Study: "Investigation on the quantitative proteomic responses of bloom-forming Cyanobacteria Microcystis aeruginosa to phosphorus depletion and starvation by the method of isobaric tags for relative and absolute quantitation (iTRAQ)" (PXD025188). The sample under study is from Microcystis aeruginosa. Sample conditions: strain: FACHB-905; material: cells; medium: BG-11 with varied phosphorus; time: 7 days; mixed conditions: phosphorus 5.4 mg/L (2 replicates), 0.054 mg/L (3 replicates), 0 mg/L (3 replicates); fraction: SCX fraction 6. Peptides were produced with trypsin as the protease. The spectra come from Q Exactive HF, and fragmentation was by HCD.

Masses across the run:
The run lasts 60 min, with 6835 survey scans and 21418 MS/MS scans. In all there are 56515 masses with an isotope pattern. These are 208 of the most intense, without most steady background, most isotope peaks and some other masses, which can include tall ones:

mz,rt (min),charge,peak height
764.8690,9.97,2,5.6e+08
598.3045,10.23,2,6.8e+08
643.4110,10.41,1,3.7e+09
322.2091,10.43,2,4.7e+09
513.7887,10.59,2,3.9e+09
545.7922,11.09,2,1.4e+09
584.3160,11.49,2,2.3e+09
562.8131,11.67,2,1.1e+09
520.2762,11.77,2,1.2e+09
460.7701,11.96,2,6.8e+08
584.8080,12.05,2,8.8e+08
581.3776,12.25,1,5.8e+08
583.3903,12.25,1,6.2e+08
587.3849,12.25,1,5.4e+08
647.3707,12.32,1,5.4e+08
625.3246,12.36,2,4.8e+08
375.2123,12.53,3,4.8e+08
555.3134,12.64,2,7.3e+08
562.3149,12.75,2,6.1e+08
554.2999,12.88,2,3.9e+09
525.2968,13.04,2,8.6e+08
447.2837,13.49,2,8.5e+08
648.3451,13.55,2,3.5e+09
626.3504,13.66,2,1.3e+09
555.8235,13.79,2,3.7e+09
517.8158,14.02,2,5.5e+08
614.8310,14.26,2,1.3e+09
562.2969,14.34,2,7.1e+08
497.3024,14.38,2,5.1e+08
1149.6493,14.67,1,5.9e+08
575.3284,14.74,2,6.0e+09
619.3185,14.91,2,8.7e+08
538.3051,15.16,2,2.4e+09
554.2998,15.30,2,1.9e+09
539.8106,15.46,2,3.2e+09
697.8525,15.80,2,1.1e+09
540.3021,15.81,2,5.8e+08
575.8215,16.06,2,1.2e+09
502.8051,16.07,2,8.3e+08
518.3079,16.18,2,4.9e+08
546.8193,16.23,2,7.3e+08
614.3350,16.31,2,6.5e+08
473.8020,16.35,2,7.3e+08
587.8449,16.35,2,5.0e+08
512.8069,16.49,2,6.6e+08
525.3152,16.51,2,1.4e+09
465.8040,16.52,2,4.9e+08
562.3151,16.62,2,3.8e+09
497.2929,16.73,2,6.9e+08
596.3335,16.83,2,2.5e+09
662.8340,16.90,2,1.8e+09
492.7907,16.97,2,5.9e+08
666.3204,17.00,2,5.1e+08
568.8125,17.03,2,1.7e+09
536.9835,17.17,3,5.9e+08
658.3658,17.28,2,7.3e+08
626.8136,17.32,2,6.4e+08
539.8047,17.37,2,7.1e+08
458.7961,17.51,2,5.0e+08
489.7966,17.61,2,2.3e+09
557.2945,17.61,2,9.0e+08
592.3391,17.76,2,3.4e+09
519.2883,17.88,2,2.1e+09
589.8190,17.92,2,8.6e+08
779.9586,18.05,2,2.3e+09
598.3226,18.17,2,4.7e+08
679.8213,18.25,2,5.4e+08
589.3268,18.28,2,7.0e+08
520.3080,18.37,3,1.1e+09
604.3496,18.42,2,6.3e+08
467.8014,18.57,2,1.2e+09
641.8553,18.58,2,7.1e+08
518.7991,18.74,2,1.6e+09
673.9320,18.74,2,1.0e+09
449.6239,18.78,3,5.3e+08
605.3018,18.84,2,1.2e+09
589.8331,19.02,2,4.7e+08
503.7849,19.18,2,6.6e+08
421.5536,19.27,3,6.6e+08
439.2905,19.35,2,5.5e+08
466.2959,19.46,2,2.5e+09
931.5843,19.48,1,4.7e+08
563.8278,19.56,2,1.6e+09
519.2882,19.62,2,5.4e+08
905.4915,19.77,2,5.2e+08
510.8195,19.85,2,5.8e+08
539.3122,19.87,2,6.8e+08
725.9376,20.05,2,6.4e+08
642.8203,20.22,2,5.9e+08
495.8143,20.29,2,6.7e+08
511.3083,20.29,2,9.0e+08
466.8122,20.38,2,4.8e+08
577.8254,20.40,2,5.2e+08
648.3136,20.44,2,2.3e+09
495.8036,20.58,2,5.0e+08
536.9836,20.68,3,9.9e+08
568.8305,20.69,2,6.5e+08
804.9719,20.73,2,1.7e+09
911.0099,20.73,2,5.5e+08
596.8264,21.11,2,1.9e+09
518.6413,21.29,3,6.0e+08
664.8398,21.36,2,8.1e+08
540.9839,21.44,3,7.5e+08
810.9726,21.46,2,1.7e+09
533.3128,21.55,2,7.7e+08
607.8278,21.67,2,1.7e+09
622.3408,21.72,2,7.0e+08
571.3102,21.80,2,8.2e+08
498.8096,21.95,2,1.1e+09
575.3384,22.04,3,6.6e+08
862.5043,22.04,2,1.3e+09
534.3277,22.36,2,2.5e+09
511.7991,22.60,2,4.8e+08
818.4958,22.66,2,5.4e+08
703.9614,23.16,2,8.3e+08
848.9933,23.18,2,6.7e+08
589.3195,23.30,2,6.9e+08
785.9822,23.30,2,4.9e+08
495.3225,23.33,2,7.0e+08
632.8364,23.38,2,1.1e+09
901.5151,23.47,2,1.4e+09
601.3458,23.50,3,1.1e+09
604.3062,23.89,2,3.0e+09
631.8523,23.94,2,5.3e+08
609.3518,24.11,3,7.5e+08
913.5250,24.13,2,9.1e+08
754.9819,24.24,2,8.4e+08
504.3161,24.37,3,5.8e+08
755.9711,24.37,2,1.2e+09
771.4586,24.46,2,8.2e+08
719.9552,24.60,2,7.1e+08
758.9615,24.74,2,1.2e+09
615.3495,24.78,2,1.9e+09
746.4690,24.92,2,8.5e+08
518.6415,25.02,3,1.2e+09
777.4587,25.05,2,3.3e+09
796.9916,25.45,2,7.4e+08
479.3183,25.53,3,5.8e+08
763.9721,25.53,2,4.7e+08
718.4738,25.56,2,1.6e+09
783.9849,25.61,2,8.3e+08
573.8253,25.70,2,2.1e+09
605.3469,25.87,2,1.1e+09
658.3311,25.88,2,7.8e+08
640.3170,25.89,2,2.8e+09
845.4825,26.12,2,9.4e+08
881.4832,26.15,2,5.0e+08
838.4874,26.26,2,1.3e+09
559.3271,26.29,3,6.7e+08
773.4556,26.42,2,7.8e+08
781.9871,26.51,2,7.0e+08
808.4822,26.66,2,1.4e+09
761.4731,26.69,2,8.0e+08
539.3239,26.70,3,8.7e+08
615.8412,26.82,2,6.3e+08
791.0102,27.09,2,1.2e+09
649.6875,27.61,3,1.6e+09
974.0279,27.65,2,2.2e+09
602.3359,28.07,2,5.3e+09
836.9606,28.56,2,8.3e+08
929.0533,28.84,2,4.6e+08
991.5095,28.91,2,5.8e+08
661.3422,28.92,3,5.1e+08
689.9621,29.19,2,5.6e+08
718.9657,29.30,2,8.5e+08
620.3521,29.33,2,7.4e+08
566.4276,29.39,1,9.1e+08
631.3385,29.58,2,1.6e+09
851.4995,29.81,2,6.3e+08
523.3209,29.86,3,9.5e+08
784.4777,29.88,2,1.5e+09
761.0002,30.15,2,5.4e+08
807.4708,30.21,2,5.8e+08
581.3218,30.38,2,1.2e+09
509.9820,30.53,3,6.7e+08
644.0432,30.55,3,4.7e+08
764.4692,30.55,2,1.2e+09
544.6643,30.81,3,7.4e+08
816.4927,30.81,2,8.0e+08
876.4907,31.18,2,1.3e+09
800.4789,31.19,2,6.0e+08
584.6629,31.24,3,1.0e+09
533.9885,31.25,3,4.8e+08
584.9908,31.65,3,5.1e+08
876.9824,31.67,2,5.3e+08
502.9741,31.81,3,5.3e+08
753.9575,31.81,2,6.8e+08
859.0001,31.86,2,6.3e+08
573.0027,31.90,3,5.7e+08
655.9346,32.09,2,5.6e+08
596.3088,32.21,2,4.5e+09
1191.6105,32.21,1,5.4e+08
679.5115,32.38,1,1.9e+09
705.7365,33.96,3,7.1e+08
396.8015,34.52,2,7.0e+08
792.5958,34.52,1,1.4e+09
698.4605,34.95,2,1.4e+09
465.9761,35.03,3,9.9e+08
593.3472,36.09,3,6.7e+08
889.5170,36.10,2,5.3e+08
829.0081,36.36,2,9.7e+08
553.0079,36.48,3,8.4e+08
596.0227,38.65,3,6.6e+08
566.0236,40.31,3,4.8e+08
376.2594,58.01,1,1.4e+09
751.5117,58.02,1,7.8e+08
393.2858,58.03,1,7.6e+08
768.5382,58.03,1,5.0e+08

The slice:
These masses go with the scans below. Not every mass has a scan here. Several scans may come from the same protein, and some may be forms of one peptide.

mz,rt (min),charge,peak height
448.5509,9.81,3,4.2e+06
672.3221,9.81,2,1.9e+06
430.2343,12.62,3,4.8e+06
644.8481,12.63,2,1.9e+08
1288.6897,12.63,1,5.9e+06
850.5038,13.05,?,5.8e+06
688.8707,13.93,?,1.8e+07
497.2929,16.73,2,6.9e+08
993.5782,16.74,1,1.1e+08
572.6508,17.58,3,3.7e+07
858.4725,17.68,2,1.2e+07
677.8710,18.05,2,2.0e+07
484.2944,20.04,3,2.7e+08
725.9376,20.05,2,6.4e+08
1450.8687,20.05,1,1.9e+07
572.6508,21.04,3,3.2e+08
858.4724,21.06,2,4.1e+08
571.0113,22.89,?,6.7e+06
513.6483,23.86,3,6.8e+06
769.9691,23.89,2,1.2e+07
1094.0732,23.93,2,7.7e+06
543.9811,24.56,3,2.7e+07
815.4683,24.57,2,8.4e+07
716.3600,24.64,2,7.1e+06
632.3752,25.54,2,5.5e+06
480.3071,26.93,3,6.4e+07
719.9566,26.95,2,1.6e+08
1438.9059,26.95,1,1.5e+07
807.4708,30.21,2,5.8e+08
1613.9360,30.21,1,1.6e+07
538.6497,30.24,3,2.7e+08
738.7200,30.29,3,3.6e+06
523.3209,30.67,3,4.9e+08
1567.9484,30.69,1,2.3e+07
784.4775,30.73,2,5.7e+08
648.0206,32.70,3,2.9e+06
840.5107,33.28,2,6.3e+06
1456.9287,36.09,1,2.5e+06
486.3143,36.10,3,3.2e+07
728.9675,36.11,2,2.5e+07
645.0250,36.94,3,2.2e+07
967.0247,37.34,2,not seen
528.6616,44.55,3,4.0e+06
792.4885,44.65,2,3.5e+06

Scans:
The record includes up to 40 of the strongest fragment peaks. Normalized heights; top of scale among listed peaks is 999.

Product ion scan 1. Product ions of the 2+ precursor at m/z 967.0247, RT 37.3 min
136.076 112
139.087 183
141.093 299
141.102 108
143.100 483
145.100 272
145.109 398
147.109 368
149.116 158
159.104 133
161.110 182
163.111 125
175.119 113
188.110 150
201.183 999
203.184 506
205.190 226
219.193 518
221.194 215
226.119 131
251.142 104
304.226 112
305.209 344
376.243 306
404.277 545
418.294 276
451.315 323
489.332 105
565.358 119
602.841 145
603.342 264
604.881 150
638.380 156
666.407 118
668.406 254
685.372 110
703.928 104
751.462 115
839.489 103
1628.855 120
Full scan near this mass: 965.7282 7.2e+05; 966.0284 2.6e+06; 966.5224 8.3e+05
Top hit: [iTRAQ8plex]-VSFIC[Carbamidomethyl]NLETGGK[iTRAQ8plex] - fairly confident
From: Isopropylmalate/homocitrate/citramalate synthase (MAE_31400, B0JLD8)
Ion assignments: 305.209 -> tag ion; 404.277 -> b1; 451.315 -> y1; 565.358 -> y3; 638.380 -> b3; 666.407 -> y4; 751.462 -> b4

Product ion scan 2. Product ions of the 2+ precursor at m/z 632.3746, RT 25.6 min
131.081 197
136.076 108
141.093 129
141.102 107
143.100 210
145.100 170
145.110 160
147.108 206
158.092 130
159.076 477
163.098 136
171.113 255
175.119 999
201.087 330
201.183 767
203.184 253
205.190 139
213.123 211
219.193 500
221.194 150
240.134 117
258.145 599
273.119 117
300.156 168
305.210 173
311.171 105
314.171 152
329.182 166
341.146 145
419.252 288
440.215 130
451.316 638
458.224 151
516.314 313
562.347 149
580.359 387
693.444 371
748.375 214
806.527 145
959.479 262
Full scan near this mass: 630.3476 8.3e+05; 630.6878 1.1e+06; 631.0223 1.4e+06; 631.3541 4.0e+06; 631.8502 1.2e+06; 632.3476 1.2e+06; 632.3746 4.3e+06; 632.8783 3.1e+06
Top hit: SAVAEILEK[iTRAQ8plex] - confident
From: Large ribosomal subunit protein bL12 (rplL, B3DFA3)
Ion assignments: 131.081 -> a2; 159.076 -> b2; 240.134 -> b3-H2O; 258.145 -> b3; 300.156 -> int VAE; 305.210 -> tag ion; 311.171 -> b4-H2O; 314.171 -> int AEI; 329.182 -> b4; 440.215 -> b5-H2O; 451.316 -> y1; 458.224 -> b5; 562.347 -> y2-H2O; 580.359 -> y2; 693.444 -> y3; 806.527 -> y4

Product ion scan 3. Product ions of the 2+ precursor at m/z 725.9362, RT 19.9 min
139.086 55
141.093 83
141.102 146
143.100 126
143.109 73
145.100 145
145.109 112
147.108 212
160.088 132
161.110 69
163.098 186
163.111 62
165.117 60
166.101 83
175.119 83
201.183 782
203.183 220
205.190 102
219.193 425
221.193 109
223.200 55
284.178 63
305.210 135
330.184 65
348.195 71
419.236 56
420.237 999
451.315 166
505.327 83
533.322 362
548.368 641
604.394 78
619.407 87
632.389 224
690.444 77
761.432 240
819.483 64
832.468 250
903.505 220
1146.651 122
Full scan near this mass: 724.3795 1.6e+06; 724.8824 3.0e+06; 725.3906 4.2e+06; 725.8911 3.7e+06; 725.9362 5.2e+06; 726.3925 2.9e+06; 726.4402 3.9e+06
Top hit: [iTRAQ8plex]-DLVEAAPK[iTRAQ8plex] - confident
From: Large ribosomal subunit protein bL12 (rplL, B3DFA3)
Ion assignments: 305.210 -> tag ion; 420.237 -> b1; 451.315 -> y1; 505.327 -> a2; 533.322 -> b2; 548.368 -> y2; 604.394 -> a3; 619.407 -> y3; 632.389 -> b3; 690.444 -> y4; 761.432 -> b4; 819.483 -> y5; 832.468 -> b5; 903.505 -> b6

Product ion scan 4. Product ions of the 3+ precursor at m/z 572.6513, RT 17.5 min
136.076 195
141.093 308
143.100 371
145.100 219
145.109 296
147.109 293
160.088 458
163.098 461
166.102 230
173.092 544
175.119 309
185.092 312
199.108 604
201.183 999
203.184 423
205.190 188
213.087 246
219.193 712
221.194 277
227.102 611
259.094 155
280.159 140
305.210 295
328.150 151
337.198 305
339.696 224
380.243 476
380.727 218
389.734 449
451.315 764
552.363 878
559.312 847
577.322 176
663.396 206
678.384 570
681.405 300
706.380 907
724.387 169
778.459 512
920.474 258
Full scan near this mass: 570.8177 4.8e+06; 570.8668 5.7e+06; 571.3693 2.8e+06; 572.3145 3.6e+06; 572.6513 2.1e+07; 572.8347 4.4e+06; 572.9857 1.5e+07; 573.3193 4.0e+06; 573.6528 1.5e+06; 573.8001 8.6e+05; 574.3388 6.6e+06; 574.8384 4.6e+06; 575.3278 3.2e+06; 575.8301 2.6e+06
Top hit: [iTRAQ8plex]-GTGGFVDPETK[iTRAQ8plex] - confident
From: Peptidyl-prolyl cis-trans isomerase (ppiB, B0JTK1)
Ion assignments: 305.210 -> tag ion; 328.150 -> int PET; 380.727 -> y4-H2O++; 389.734 -> y4++; 451.315 -> y1; 552.363 -> y2; 559.312 -> b4-H2O; 577.322 -> b4; 663.396 -> y3-H2O; 681.405 -> y3; 706.380 -> b5-H2O; 724.387 -> b5; 778.459 -> y4; 920.474 -> b7-H2O

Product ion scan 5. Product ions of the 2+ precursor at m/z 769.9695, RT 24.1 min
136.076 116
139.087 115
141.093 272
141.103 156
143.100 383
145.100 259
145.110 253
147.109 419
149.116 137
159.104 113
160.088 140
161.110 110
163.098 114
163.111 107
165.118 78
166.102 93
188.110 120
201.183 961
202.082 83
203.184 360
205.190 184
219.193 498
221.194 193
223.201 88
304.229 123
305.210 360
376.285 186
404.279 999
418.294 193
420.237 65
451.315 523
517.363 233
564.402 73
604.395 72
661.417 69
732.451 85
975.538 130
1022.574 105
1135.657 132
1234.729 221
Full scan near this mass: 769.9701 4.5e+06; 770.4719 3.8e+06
Top hit: [iTRAQ8plex]-VISGAENLK[iTRAQ8plex] - confident
From: Peptidyl-prolyl cis-trans isomerase (ppiB, B0JTK1)
Ion assignments: 305.210 -> tag ion; 376.285 -> a1; 404.279 -> b1; 451.315 -> y1; 517.363 -> b2; 564.402 -> y2; 604.395 -> b3; 661.417 -> b4; 732.451 -> b5; 975.538 -> b7; 1022.574 -> y7; 1135.657 -> y8

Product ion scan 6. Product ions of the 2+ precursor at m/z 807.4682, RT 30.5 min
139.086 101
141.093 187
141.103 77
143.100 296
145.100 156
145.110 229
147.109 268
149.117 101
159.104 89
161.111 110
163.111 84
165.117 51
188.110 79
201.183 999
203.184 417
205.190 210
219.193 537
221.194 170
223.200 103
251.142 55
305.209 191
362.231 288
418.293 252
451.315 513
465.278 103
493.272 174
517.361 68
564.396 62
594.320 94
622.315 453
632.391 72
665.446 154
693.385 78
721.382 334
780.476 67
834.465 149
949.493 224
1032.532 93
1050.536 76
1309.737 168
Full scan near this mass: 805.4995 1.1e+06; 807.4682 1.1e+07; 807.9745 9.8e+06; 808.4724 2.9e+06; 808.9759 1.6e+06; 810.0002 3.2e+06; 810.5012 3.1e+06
Top hit: [iTRAQ8plex]-GMEVIDTIK[iTRAQ8plex] - confident
From: Peptidyl-prolyl cis-trans isomerase (ppiB, B0JTK1)
Ion assignments: 305.209 -> tag ion; 362.231 -> b1; 451.315 -> y1; 465.278 -> a2; 493.272 -> b2; 564.396 -> y2; 594.320 -> a3; 622.315 -> b3; 665.446 -> y3; 693.385 -> a4; 721.382 -> b4; 780.476 -> y4; 834.465 -> b5; 949.493 -> b6; 1032.532 -> b7-H2O; 1050.536 -> b7

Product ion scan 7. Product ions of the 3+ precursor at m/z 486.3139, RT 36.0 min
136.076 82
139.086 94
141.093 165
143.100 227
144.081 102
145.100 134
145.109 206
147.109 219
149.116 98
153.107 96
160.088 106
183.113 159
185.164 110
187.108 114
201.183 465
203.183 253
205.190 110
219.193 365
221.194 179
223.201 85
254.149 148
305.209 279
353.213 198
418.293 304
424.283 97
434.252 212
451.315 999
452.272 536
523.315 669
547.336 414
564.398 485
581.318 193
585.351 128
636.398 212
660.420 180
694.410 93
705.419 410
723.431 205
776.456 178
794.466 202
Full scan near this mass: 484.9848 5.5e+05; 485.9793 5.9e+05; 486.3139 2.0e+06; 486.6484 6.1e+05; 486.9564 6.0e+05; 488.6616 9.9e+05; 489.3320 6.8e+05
Top hit: [iTRAQ8plex]-FALSAVLK[iTRAQ8plex] - confident
From: 5'-nucleotidase SurE (surE, B0JX00)
Ion assignments: 305.209 -> tag ion; 424.283 -> a1; 451.315 -> y1; 523.315 -> b2; 564.398 -> y2; 636.398 -> b3; 705.419 -> b4-H2O; 723.431 -> b4; 776.456 -> b5-H2O; 794.466 -> b5

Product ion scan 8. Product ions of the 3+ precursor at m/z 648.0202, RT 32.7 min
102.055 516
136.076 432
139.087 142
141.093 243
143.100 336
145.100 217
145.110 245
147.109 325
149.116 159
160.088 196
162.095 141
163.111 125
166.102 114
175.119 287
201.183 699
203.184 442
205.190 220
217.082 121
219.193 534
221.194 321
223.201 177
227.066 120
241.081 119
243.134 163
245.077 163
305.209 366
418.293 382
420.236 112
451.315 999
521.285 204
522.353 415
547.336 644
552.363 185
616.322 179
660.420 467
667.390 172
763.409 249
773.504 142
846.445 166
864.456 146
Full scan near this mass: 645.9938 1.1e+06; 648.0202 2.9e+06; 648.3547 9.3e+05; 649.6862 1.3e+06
Top hit: [iTRAQ8plex]-IEIIEDEEDTK[iTRAQ8plex] - fairly confident
From: Phasin family protein (MAE_39750, B0JQS8)
Ion assignments: 102.055 -> imm(E); 305.209 -> tag ion; 418.293 -> b1; 451.315 -> y1; 547.336 -> b2; 552.363 -> y2; 660.420 -> b3; 667.390 -> y3; 773.504 -> b4

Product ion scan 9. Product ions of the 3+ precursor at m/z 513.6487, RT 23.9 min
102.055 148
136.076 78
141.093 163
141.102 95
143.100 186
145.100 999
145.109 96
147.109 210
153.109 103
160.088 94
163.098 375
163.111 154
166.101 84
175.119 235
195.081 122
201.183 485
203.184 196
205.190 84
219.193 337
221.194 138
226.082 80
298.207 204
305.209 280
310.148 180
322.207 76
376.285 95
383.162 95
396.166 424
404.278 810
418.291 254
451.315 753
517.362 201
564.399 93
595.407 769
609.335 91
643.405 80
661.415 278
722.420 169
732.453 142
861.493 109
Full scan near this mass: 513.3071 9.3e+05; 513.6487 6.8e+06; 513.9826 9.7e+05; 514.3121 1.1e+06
The same neutral mass as scan 5, in a different charge state and at about the same time. Shared peaks include scan 5's b1, b2, b4, b5, y1 and y2.
Top hit: [iTRAQ8plex]-VISGAENLK[iTRAQ8plex] - confident
From: Peptidyl-prolyl cis-trans isomerase (ppiB, B0JTK1)
Ion assignments: 102.055 -> imm(E); 305.209 -> tag ion; 376.285 -> a1; 404.278 -> b1; 451.315 -> y1; 517.362 -> b2; 564.399 -> y2; 643.405 -> b4-H2O; 661.415 -> b4; 732.453 -> b5; 861.493 -> b6

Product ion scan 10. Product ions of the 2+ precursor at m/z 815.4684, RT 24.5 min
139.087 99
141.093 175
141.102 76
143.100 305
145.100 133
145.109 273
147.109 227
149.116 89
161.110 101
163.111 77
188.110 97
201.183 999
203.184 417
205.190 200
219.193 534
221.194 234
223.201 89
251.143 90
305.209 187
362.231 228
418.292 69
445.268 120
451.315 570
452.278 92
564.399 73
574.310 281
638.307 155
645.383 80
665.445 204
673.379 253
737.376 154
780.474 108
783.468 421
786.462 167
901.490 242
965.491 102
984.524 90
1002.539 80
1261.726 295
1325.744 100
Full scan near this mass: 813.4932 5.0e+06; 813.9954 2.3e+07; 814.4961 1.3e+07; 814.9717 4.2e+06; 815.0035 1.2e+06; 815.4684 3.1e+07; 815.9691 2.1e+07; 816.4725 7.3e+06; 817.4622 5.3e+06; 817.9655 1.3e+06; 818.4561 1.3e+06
Compared with scan 6, the neutral mass is about 16.00 Da heavier. Shared peaks include that scan's b1, y1, y2, y3 and y4. Moved by the same mass: scan 6's b3 to 638.307, b4 to 737.376, b6 to 965.491.
Top hit: [iTRAQ8plex]-GM[Oxidation]EVIDTIK[iTRAQ8plex] - confident
From: Peptidyl-prolyl cis-trans isomerase (ppiB, B0JTK1)
Ion assignments: 305.209 -> tag ion; 362.231 -> b1; 445.268 -> b2-CH4SO; 451.315 -> y1; 564.399 -> y2; 574.310 -> b3-CH4SO; 638.307 -> b3; 665.445 -> y3; 673.379 -> b4-CH4SO; 737.376 -> b4; 780.474 -> y4; 783.468 -> parent-CH4SO++; 786.462 -> b5-CH4SO; 901.490 -> b6-CH4SO; 965.491 -> b6; 1002.539 -> b7-CH4SO

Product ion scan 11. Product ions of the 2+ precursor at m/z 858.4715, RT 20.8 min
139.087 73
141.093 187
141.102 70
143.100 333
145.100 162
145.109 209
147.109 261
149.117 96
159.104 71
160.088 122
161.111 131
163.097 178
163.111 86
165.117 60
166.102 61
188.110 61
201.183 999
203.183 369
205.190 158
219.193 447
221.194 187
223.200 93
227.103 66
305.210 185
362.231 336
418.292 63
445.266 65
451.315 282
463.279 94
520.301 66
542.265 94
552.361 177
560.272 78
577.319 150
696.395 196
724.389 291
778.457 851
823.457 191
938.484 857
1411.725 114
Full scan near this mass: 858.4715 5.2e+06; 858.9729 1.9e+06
Same neutral mass as scan 4, at another charge, but 3 min later. Recurring here: scan 4's b4, b5, y1, y2 and y4.
Top hit: [iTRAQ8plex]-GTGGFVDPETK[iTRAQ8plex] - confident
From: Peptidyl-prolyl cis-trans isomerase (ppiB, B0JTK1)
Ion assignments: 305.210 -> tag ion; 362.231 -> b1; 445.266 -> b2-H2O; 451.315 -> y1; 463.279 -> b2; 520.301 -> b3; 552.361 -> y2; 577.319 -> b4; 696.395 -> a5; 724.389 -> b5; 778.457 -> y4; 823.457 -> b6; 938.484 -> b7

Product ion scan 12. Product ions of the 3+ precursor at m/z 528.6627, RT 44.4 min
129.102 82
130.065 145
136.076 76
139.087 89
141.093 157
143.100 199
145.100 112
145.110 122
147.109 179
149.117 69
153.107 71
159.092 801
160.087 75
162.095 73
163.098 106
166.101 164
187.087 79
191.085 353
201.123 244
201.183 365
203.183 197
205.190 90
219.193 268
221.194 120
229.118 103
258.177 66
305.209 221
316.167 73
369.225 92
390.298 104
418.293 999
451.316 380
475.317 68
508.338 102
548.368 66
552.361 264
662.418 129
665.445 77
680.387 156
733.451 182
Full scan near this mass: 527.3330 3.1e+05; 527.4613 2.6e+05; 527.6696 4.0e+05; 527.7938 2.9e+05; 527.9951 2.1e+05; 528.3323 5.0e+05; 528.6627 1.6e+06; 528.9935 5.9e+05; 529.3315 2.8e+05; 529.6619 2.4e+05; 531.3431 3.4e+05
Top hit: [iTRAQ8plex]-LPFAWLTK[iTRAQ8plex] - fairly confident
From: Creatininase (MAE_56720, B0JHT2)
Ion assignments: 159.092 -> imm(W); 305.209 -> tag ion; 390.298 -> a1; 418.293 -> b1; 451.316 -> y1; 552.361 -> y2; 662.418 -> b3; 665.445 -> y3; 733.451 -> b4

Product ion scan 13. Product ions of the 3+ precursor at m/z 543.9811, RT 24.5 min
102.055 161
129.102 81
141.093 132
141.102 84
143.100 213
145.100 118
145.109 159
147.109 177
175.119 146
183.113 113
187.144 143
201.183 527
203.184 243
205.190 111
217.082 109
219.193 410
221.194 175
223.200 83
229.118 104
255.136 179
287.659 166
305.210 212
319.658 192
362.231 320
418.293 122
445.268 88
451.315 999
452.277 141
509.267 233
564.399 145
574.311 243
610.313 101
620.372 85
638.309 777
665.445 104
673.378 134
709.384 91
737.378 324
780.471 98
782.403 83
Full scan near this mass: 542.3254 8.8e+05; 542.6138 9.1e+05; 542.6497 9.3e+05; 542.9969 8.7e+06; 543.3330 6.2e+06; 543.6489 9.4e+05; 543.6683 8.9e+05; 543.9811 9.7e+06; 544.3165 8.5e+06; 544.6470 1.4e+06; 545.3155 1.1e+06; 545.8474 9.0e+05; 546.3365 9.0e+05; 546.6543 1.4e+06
Same neutral mass as scan 10, at another charge and at about the same time. Recurring here: scan 10's b1, b3, b4, y1, y2, y3 and y4.
Top hit: [iTRAQ8plex]-GM[Oxidation]EVIDTIK[iTRAQ8plex] - confident
From: Peptidyl-prolyl cis-trans isomerase (ppiB, B0JTK1)
Ion assignments: 102.055 -> imm(E); 305.210 -> tag ion; 362.231 -> b1; 445.268 -> b2-CH4SO; 451.315 -> y1; 509.267 -> b2; 564.399 -> y2; 574.311 -> b3-CH4SO; 610.313 -> a3; 638.309 -> b3; 665.445 -> y3; 673.378 -> b4-CH4SO; 709.384 -> a4; 737.378 -> b4; 780.471 -> y4

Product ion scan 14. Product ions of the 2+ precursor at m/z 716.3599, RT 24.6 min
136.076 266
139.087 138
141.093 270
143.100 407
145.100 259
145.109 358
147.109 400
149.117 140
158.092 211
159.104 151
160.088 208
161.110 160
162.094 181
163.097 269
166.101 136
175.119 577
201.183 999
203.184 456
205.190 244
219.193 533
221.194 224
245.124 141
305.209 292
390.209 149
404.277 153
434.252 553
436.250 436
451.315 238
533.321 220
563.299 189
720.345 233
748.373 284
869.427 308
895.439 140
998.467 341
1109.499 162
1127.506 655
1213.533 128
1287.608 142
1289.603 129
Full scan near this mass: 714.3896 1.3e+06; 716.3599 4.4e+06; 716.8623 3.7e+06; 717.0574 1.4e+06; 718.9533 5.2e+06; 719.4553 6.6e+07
Top hit: [iTRAQ8plex]-EEANFFGASR - confident
From: Chromophore lyase CpcT/CpeT 1 (cpcT1, B0JQ95)
Ion assignments: 158.092 -> y1-NH3; 175.119 -> y1; 245.124 -> y2-NH3; 390.209 -> y4; 434.252 -> b1; 563.299 -> b2; 748.373 -> b4; 869.427 -> y8; 895.439 -> b5; 998.467 -> y9

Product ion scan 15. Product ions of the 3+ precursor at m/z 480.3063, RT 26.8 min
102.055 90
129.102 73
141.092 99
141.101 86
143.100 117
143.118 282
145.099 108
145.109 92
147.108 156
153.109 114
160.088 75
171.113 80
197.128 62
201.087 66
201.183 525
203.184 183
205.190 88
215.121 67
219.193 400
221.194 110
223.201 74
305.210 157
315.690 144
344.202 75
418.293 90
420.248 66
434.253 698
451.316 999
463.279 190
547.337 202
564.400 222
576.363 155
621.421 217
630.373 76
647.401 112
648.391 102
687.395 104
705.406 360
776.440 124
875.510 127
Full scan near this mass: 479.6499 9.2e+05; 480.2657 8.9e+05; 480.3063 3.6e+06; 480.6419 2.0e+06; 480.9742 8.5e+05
Top hit: [iTRAQ8plex]-ELTGLGLK[iTRAQ8plex] - confident
From: Large ribosomal subunit protein bL12 (rplL, B3DFA3)
Ion assignments: 102.055 -> imm(E); 143.118 -> int GL-CO; 171.113 -> int GL; 305.210 -> tag ion; 434.253 -> b1; 451.316 -> y1; 547.337 -> b2; 564.400 -> y2; 621.421 -> y3; 630.373 -> b3-H2O; 687.395 -> b4-H2O; 705.406 -> b4; 875.510 -> b6

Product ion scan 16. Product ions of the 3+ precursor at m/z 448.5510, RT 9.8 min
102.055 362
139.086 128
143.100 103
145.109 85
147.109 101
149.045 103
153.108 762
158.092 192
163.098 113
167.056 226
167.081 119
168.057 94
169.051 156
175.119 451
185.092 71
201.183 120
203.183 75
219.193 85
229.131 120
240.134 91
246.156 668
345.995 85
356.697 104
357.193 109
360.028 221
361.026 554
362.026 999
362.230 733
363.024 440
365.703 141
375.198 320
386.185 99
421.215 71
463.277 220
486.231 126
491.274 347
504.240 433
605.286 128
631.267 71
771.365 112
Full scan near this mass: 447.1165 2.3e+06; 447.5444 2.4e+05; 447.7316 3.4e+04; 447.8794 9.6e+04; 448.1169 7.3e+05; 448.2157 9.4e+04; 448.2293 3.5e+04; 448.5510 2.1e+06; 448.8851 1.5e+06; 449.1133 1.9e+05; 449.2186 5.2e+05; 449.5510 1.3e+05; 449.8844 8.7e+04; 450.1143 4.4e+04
Top hit: [iTRAQ8plex]-GEM[Oxidation]TTEEAR - confident
From: Phasin family protein (MAE_39750, B0JQS8)
Ion assignments: 102.055 -> imm(E); 158.092 -> y1-NH3; 175.119 -> y1; 229.131 -> y2-NH3; 246.156 -> y2; 362.230 -> b1; 375.198 -> y3; 463.277 -> a2; 486.231 -> y4-H2O; 491.274 -> b2; 504.240 -> y4; 605.286 -> y5

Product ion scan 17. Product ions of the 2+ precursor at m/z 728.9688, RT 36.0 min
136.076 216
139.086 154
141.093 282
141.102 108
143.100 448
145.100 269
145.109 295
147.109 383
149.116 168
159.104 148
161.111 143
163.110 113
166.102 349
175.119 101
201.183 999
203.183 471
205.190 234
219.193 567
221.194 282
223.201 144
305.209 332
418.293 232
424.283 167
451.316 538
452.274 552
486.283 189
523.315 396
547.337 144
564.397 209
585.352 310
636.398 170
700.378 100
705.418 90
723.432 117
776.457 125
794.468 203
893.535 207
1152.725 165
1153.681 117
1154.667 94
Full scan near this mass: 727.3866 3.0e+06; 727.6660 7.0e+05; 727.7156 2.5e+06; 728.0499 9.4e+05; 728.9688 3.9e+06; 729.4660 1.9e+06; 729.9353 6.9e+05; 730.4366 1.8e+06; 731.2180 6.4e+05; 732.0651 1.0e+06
Same neutral mass as scan 7, at another charge and at about the same time. Recurring here: that scan's b2, b3, b4, b5, y1 and y2.
Top hit: [iTRAQ8plex]-FALSAVLK[iTRAQ8plex] - confident
From: 5'-nucleotidase SurE (surE, B0JX00)
Ion assignments: 305.209 -> tag ion; 424.283 -> a1; 451.316 -> y1; 452.274 -> b1; 523.315 -> b2; 564.397 -> y2; 636.398 -> b3; 705.418 -> b4-H2O; 723.432 -> b4; 776.457 -> b5-H2O; 794.468 -> b5; 893.535 -> b6

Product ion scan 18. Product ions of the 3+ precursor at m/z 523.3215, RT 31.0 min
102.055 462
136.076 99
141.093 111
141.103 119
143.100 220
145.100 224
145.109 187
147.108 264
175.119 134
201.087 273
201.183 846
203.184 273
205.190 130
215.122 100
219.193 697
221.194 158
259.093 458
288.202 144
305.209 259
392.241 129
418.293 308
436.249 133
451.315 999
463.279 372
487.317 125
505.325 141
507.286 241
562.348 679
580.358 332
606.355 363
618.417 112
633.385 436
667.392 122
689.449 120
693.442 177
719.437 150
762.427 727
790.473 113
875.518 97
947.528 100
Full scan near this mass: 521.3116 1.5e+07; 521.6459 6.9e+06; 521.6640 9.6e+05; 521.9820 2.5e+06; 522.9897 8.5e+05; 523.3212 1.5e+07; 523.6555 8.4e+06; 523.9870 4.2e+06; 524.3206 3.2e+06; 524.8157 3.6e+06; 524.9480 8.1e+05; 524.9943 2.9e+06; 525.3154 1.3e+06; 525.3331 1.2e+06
Compared with scan 2, the neutral mass is about 304.21 Da heavier. The peaks in common include that scan's y1, y2 and y3. Shifted by that mass: scan 2's b2 to 463.279, b3 to 562.348, b4 to 633.385, b5 to 762.427.
Top hit: [iTRAQ8plex]-SAVAEILEK[iTRAQ8plex] - confident
From: Large ribosomal subunit protein bL12 (rplL, B3DFA3)
Ion assignments: 102.055 -> imm(E); 305.209 -> tag ion; 392.241 -> b1; 451.315 -> y1; 463.279 -> b2; 562.348 -> b3; 580.358 -> y2; 633.385 -> b4; 693.442 -> y3; 762.427 -> b5; 875.518 -> b6

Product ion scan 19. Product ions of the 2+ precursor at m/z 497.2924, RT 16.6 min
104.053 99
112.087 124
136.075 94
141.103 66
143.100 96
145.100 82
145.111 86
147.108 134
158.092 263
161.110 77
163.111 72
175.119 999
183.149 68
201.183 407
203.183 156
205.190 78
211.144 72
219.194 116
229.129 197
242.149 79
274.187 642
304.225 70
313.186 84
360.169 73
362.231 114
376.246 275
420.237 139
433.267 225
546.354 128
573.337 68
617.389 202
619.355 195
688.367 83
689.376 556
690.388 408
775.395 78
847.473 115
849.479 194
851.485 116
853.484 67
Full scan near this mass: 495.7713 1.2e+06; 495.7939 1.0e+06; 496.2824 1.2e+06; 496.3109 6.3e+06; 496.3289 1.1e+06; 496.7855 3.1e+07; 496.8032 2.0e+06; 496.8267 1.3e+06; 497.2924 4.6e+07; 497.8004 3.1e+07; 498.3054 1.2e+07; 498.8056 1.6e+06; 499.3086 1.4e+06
Top hit: [iTRAQ8plex]-GAIAMAR - fairly confident
From: Peptidyl-prolyl cis-trans isomerase (ppiB, B0JTK1)
Ion assignments: 104.053 -> imm(M); 112.087 -> imm(R-NH3); 158.092 -> y1-NH3; 175.119 -> y1; 229.129 -> y2-NH3; 360.169 -> y3-NH3; 362.231 -> b1; 433.267 -> b2; 546.354 -> b3; 617.389 -> b4

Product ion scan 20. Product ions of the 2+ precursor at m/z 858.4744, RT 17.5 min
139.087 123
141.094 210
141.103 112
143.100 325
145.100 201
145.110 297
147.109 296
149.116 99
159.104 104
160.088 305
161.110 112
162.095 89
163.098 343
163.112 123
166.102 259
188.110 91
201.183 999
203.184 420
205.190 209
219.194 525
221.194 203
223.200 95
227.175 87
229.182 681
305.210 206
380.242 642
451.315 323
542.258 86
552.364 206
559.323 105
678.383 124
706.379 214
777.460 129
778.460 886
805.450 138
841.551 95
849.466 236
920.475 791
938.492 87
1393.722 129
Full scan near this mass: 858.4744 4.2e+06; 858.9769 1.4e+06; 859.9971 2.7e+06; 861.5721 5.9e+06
The same neutral mass as scan 4, at another charge and at about the same time. Recurring here: scan 4's y1, y2 and y4.
Top hit: [iTRAQ8plex]-GTGGFVDPETK[iTRAQ8plex] - fairly confident
From: Peptidyl-prolyl cis-trans isomerase (ppiB, B0JTK1)
Ion assignments: 305.210 -> tag ion; 451.315 -> y1; 552.364 -> y2; 559.323 -> b4-H2O; 706.379 -> b5-H2O; 778.460 -> y4; 805.450 -> b6-H2O; 849.466 -> parent-H2O++; 920.475 -> b7-H2O; 938.492 -> b7

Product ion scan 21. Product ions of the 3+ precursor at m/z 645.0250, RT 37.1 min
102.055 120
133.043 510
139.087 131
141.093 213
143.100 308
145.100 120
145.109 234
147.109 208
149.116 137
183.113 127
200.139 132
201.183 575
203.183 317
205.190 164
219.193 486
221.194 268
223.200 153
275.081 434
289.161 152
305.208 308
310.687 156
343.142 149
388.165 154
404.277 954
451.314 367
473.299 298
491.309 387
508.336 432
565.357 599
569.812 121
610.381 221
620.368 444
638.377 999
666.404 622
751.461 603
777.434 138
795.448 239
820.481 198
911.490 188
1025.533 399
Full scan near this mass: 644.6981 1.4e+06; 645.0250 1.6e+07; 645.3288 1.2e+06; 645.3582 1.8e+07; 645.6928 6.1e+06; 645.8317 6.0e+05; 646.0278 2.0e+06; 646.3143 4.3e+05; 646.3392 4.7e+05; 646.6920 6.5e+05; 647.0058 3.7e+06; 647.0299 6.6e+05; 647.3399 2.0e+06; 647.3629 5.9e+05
Same neutral mass as scan 1, at another charge and at about the same time. Shared peaks include scan 1's b1, b3, b4, y1, y3 and y4.
Top hit: [iTRAQ8plex]-VSFIC[Carbamidomethyl]NLETGGK[iTRAQ8plex] - confident
From: Isopropylmalate/homocitrate/citramalate synthase (MAE_31400, B0JLD8)
Ion assignments: 102.055 -> imm(E); 133.043 -> imm(C(cam)); 275.081 -> int C[Carbamidomethyl]N; 305.208 -> tag ion; 388.165 -> int IC[Carbamidomethyl]N; 404.277 -> b1; 451.314 -> y1; 473.299 -> b2-H2O; 491.309 -> b2; 508.336 -> y2; 565.357 -> y3; 610.381 -> a3; 620.368 -> b3-H2O; 638.377 -> b3; 666.404 -> y4; 751.461 -> b4; 777.434 -> y5-H2O; 795.448 -> y5; 911.490 -> b5; 1025.533 -> b6

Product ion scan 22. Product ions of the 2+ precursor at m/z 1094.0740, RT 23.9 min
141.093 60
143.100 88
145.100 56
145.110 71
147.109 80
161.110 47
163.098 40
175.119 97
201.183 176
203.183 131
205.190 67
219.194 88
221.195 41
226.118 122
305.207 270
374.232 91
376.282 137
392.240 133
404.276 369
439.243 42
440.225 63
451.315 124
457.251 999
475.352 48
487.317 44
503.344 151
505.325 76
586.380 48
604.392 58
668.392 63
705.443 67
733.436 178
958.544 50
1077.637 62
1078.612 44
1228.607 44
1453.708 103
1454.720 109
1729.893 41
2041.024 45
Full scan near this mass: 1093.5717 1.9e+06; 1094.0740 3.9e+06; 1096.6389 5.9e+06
Top hit: [iTRAQ8plex]-VVTEPQPFVAQGGDPQGR via the M+1 peak - fairly confident
From: Peptidyl-prolyl cis-trans isomerase (ppiB, B0JTK1)
Ion assignments: 175.119 -> y1; 226.118 -> int PQ; 376.282 -> a1; 404.276 -> b1; 440.225 -> y4-NH3; 457.251 -> y4; 475.352 -> a2; 503.344 -> b2; 586.380 -> b3-H2O; 604.392 -> b3; 705.443 -> a4; 733.436 -> b4; 958.544 -> b6; 1228.607 -> y12; 1453.708 -> y14; 1454.720 -> y14 iso1; 1729.893 -> b14

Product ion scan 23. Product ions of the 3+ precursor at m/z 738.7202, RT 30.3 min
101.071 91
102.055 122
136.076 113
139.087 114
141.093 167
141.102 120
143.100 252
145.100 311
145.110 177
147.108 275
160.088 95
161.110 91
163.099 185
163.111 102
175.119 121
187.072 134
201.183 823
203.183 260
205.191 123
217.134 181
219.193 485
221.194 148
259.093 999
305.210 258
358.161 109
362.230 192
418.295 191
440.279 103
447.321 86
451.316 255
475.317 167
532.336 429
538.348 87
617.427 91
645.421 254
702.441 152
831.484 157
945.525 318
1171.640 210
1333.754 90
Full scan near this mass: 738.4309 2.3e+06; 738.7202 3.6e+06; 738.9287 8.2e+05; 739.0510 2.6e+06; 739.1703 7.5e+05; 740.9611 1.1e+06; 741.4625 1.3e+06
Top hit: [iTRAQ8plex]-GLGIGENPFQK[iTRAQ8plex]DDDT - confident
From: Isopropylmalate/homocitrate/citramalate synthase (MAE_31400, B0JLD8)
Ion assignments: 101.071 -> imm(Q); 102.055 -> y1-H2O; 305.210 -> tag ion; 362.230 -> b1; 447.321 -> a2; 475.317 -> b2; 532.336 -> b3; 617.427 -> a4; 645.421 -> b4; 702.441 -> b5; 831.484 -> b6; 945.525 -> b7; 1171.640 -> b9-H2O

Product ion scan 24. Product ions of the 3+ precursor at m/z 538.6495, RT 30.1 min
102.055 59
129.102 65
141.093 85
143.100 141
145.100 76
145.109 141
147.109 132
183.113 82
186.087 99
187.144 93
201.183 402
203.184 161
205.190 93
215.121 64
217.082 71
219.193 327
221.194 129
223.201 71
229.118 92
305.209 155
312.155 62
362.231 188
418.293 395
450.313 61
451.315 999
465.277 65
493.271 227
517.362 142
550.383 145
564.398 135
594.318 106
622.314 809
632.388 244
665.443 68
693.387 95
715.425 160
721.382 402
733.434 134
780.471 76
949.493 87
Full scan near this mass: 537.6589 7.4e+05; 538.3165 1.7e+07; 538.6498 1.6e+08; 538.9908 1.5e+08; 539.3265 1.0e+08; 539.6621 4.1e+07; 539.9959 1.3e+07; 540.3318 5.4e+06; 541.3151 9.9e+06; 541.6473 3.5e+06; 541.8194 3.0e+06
Same neutral mass as scan 6, at another charge and at about the same time. Shared peaks include that scan's b2, b3, b4, b6, y1, y2, y3 and y4.
Top hit: [iTRAQ8plex]-GMEVIDTIK[iTRAQ8plex] - confident
From: Peptidyl-prolyl cis-trans isomerase (ppiB, B0JTK1)
Ion assignments: 102.055 -> imm(E); 217.082 -> int DT; 229.118 -> int EV; 305.209 -> tag ion; 362.231 -> b1; 451.315 -> y1; 465.277 -> a2; 493.271 -> b2; 564.398 -> y2; 594.318 -> a3; 622.314 -> b3; 665.443 -> y3; 693.387 -> a4; 721.382 -> b4; 780.471 -> y4; 949.493 -> b6

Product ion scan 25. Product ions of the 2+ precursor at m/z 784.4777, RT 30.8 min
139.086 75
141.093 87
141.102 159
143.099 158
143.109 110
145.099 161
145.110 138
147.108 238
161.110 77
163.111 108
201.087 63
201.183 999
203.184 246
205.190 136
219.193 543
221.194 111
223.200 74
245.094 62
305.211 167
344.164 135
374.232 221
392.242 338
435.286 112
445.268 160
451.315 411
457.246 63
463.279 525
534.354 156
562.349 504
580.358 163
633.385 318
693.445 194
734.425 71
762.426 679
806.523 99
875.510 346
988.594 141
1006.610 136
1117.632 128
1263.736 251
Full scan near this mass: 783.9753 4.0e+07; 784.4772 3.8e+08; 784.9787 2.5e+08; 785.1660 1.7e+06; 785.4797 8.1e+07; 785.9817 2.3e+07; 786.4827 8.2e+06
Same neutral mass as scan 18, in a different charge state and at about the same time. Shared peaks include scan 18's b2, b3, b4, b5, b6, y1, y2 and y3.
Top hit: [iTRAQ8plex]-SAVAEILEK[iTRAQ8plex] - confident
From: Large ribosomal subunit protein bL12 (rplL, B3DFA3)
Ion assignments: 201.087 -> int AE; 305.211 -> tag ion; 392.242 -> b1; 435.286 -> a2; 445.268 -> b2-H2O; 451.315 -> y1; 463.279 -> b2; 534.354 -> a3; 562.349 -> b3; 580.358 -> y2; 633.385 -> b4; 693.445 -> y3; 762.426 -> b5; 806.523 -> y4; 875.510 -> b6; 988.594 -> b7; 1006.610 -> y6; 1117.632 -> b8

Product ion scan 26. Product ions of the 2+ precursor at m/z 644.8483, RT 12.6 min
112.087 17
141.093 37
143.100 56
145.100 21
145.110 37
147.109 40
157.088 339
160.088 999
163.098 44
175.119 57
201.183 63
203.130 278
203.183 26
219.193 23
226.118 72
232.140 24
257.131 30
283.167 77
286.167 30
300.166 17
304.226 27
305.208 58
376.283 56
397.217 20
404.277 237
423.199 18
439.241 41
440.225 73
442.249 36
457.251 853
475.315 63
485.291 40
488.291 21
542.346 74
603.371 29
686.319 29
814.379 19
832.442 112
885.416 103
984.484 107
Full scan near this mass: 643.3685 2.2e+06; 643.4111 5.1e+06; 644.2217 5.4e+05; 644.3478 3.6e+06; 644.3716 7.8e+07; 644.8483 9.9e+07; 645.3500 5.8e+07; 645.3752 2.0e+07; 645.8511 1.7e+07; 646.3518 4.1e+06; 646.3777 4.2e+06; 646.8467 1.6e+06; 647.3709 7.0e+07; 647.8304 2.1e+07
Top hit: [iTRAQ8plex]-VAQGGDPQGR - confident
From: Peptidyl-prolyl cis-trans isomerase (ppiB, B0JTK1)
Ion assignments: 112.087 -> imm(R-NH3); 175.119 -> y1; 232.140 -> y2; 376.283 -> a1; 404.277 -> b1; 439.241 -> y4-H2O; 440.225 -> y4-NH3; 457.251 -> y4; 475.315 -> b2; 603.371 -> b3; 686.319 -> y7; 814.379 -> y8; 832.442 -> b6; 885.416 -> y9

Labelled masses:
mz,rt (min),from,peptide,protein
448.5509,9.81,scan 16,[iTRAQ8plex]-GEM[Oxidation]TTEEAR,Phasin family protein (B0JQS8)
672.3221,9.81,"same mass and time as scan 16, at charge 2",[iTRAQ8plex]-GEM[Oxidation]TTEEAR,Phasin family protein (B0JQS8)
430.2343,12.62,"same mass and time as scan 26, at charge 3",[iTRAQ8plex]-VAQGGDPQGR,ppiB
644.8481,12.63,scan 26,[iTRAQ8plex]-VAQGGDPQGR,ppiB
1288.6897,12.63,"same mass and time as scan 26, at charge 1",[iTRAQ8plex]-VAQGGDPQGR,ppiB
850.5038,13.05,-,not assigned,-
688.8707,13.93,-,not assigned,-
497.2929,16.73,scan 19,[iTRAQ8plex]-GAIAMAR,ppiB
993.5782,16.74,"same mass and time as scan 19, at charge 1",[iTRAQ8plex]-GAIAMAR,ppiB
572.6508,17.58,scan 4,[iTRAQ8plex]-GTGGFVDPETK[iTRAQ8plex],ppiB
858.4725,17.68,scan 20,[iTRAQ8plex]-GTGGFVDPETK[iTRAQ8plex],ppiB
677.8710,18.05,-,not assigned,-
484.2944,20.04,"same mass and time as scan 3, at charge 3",[iTRAQ8plex]-DLVEAAPK[iTRAQ8plex],rplL
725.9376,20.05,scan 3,[iTRAQ8plex]-DLVEAAPK[iTRAQ8plex],rplL
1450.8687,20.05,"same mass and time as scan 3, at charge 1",[iTRAQ8plex]-DLVEAAPK[iTRAQ8plex],rplL
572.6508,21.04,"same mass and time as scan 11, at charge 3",[iTRAQ8plex]-GTGGFVDPETK[iTRAQ8plex],ppiB
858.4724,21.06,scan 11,[iTRAQ8plex]-GTGGFVDPETK[iTRAQ8plex],ppiB
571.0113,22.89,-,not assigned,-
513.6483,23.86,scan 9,[iTRAQ8plex]-VISGAENLK[iTRAQ8plex],ppiB
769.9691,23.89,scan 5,[iTRAQ8plex]-VISGAENLK[iTRAQ8plex],ppiB
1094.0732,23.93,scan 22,[iTRAQ8plex]-VVTEPQPFVAQGGDPQGR via the M+1 peak,ppiB
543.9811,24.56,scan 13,[iTRAQ8plex]-GM[Oxidation]EVIDTIK[iTRAQ8plex],ppiB
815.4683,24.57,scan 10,[iTRAQ8plex]-GM[Oxidation]EVIDTIK[iTRAQ8plex],ppiB
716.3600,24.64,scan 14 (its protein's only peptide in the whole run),[iTRAQ8plex]-EEANFFGASR,cpcT1 (rests on one peptide)
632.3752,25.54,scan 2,SAVAEILEK[iTRAQ8plex],rplL
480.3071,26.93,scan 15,[iTRAQ8plex]-ELTGLGLK[iTRAQ8plex],rplL
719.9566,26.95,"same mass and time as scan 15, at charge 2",[iTRAQ8plex]-ELTGLGLK[iTRAQ8plex],rplL
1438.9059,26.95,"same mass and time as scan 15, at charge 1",[iTRAQ8plex]-ELTGLGLK[iTRAQ8plex],rplL
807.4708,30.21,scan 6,[iTRAQ8plex]-GMEVIDTIK[iTRAQ8plex],ppiB
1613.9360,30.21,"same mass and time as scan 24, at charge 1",[iTRAQ8plex]-GMEVIDTIK[iTRAQ8plex],ppiB
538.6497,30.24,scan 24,[iTRAQ8plex]-GMEVIDTIK[iTRAQ8plex],ppiB
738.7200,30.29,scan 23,[iTRAQ8plex]-GLGIGENPFQK[iTRAQ8plex]DDDT,Isopropylmalate/homocitrate/citramalate synthase (B0JLD8)
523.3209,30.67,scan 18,[iTRAQ8plex]-SAVAEILEK[iTRAQ8plex],rplL
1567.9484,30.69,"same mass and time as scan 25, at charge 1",[iTRAQ8plex]-SAVAEILEK[iTRAQ8plex],rplL
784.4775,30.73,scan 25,[iTRAQ8plex]-SAVAEILEK[iTRAQ8plex],rplL
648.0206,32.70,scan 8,[iTRAQ8plex]-IEIIEDEEDTK[iTRAQ8plex],Phasin family protein (B0JQS8)
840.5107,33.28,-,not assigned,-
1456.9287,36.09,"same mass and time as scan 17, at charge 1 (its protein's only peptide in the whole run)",[iTRAQ8plex]-FALSAVLK[iTRAQ8plex],surE (rests on one peptide)
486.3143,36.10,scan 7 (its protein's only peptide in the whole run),[iTRAQ8plex]-FALSAVLK[iTRAQ8plex],surE (rests on one peptide)
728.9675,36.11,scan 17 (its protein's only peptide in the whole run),[iTRAQ8plex]-FALSAVLK[iTRAQ8plex],surE (rests on one peptide)
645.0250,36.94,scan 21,[iTRAQ8plex]-VSFIC[Carbamidomethyl]NLETGGK[iTRAQ8plex],Isopropylmalate/homocitrate/citramalate synthase (B0JLD8)
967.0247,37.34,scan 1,[iTRAQ8plex]-VSFIC[Carbamidomethyl]NLETGGK[iTRAQ8plex],Isopropylmalate/homocitrate/citramalate synthase (B0JLD8)
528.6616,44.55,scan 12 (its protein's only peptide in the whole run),[iTRAQ8plex]-LPFAWLTK[iTRAQ8plex],Creatininase (B0JHT2) (rests on one peptide)
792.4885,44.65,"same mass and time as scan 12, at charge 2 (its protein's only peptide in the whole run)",[iTRAQ8plex]-LPFAWLTK[iTRAQ8plex],Creatininase (B0JHT2) (rests on one peptide)

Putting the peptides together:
- Scans 1, 21 and 23: 2 peptides of Isopropylmalate/homocitrate/citramalate synthase (MAE_31400, B0JLD8). These scans cover residues 50-61 and 84-98 of its 98 residues.
- Scans 2, 3, 15, 18 and 25: 3 peptides of Large ribosomal subunit protein bL12 (rplL, B3DFA3). These scans cover residues 2-10, 84-91 and 95-102 of its 130 residues.
- Scans 4, 5, 6, 9, 10, 11, 13, 19, 20, 22, 24 and 26: 6 peptides of Peptidyl-prolyl cis-trans isomerase (ppiB, B0JTK1). These scans cover residues 108-136, 177-183, 217-225 and 235-243 of its 244 residues.
- Scans 8 and 16: 2 peptides of Phasin family protein (MAE_39750, B0JQS8). These scans cover residues 48-56 and 85-95 of its 121 residues.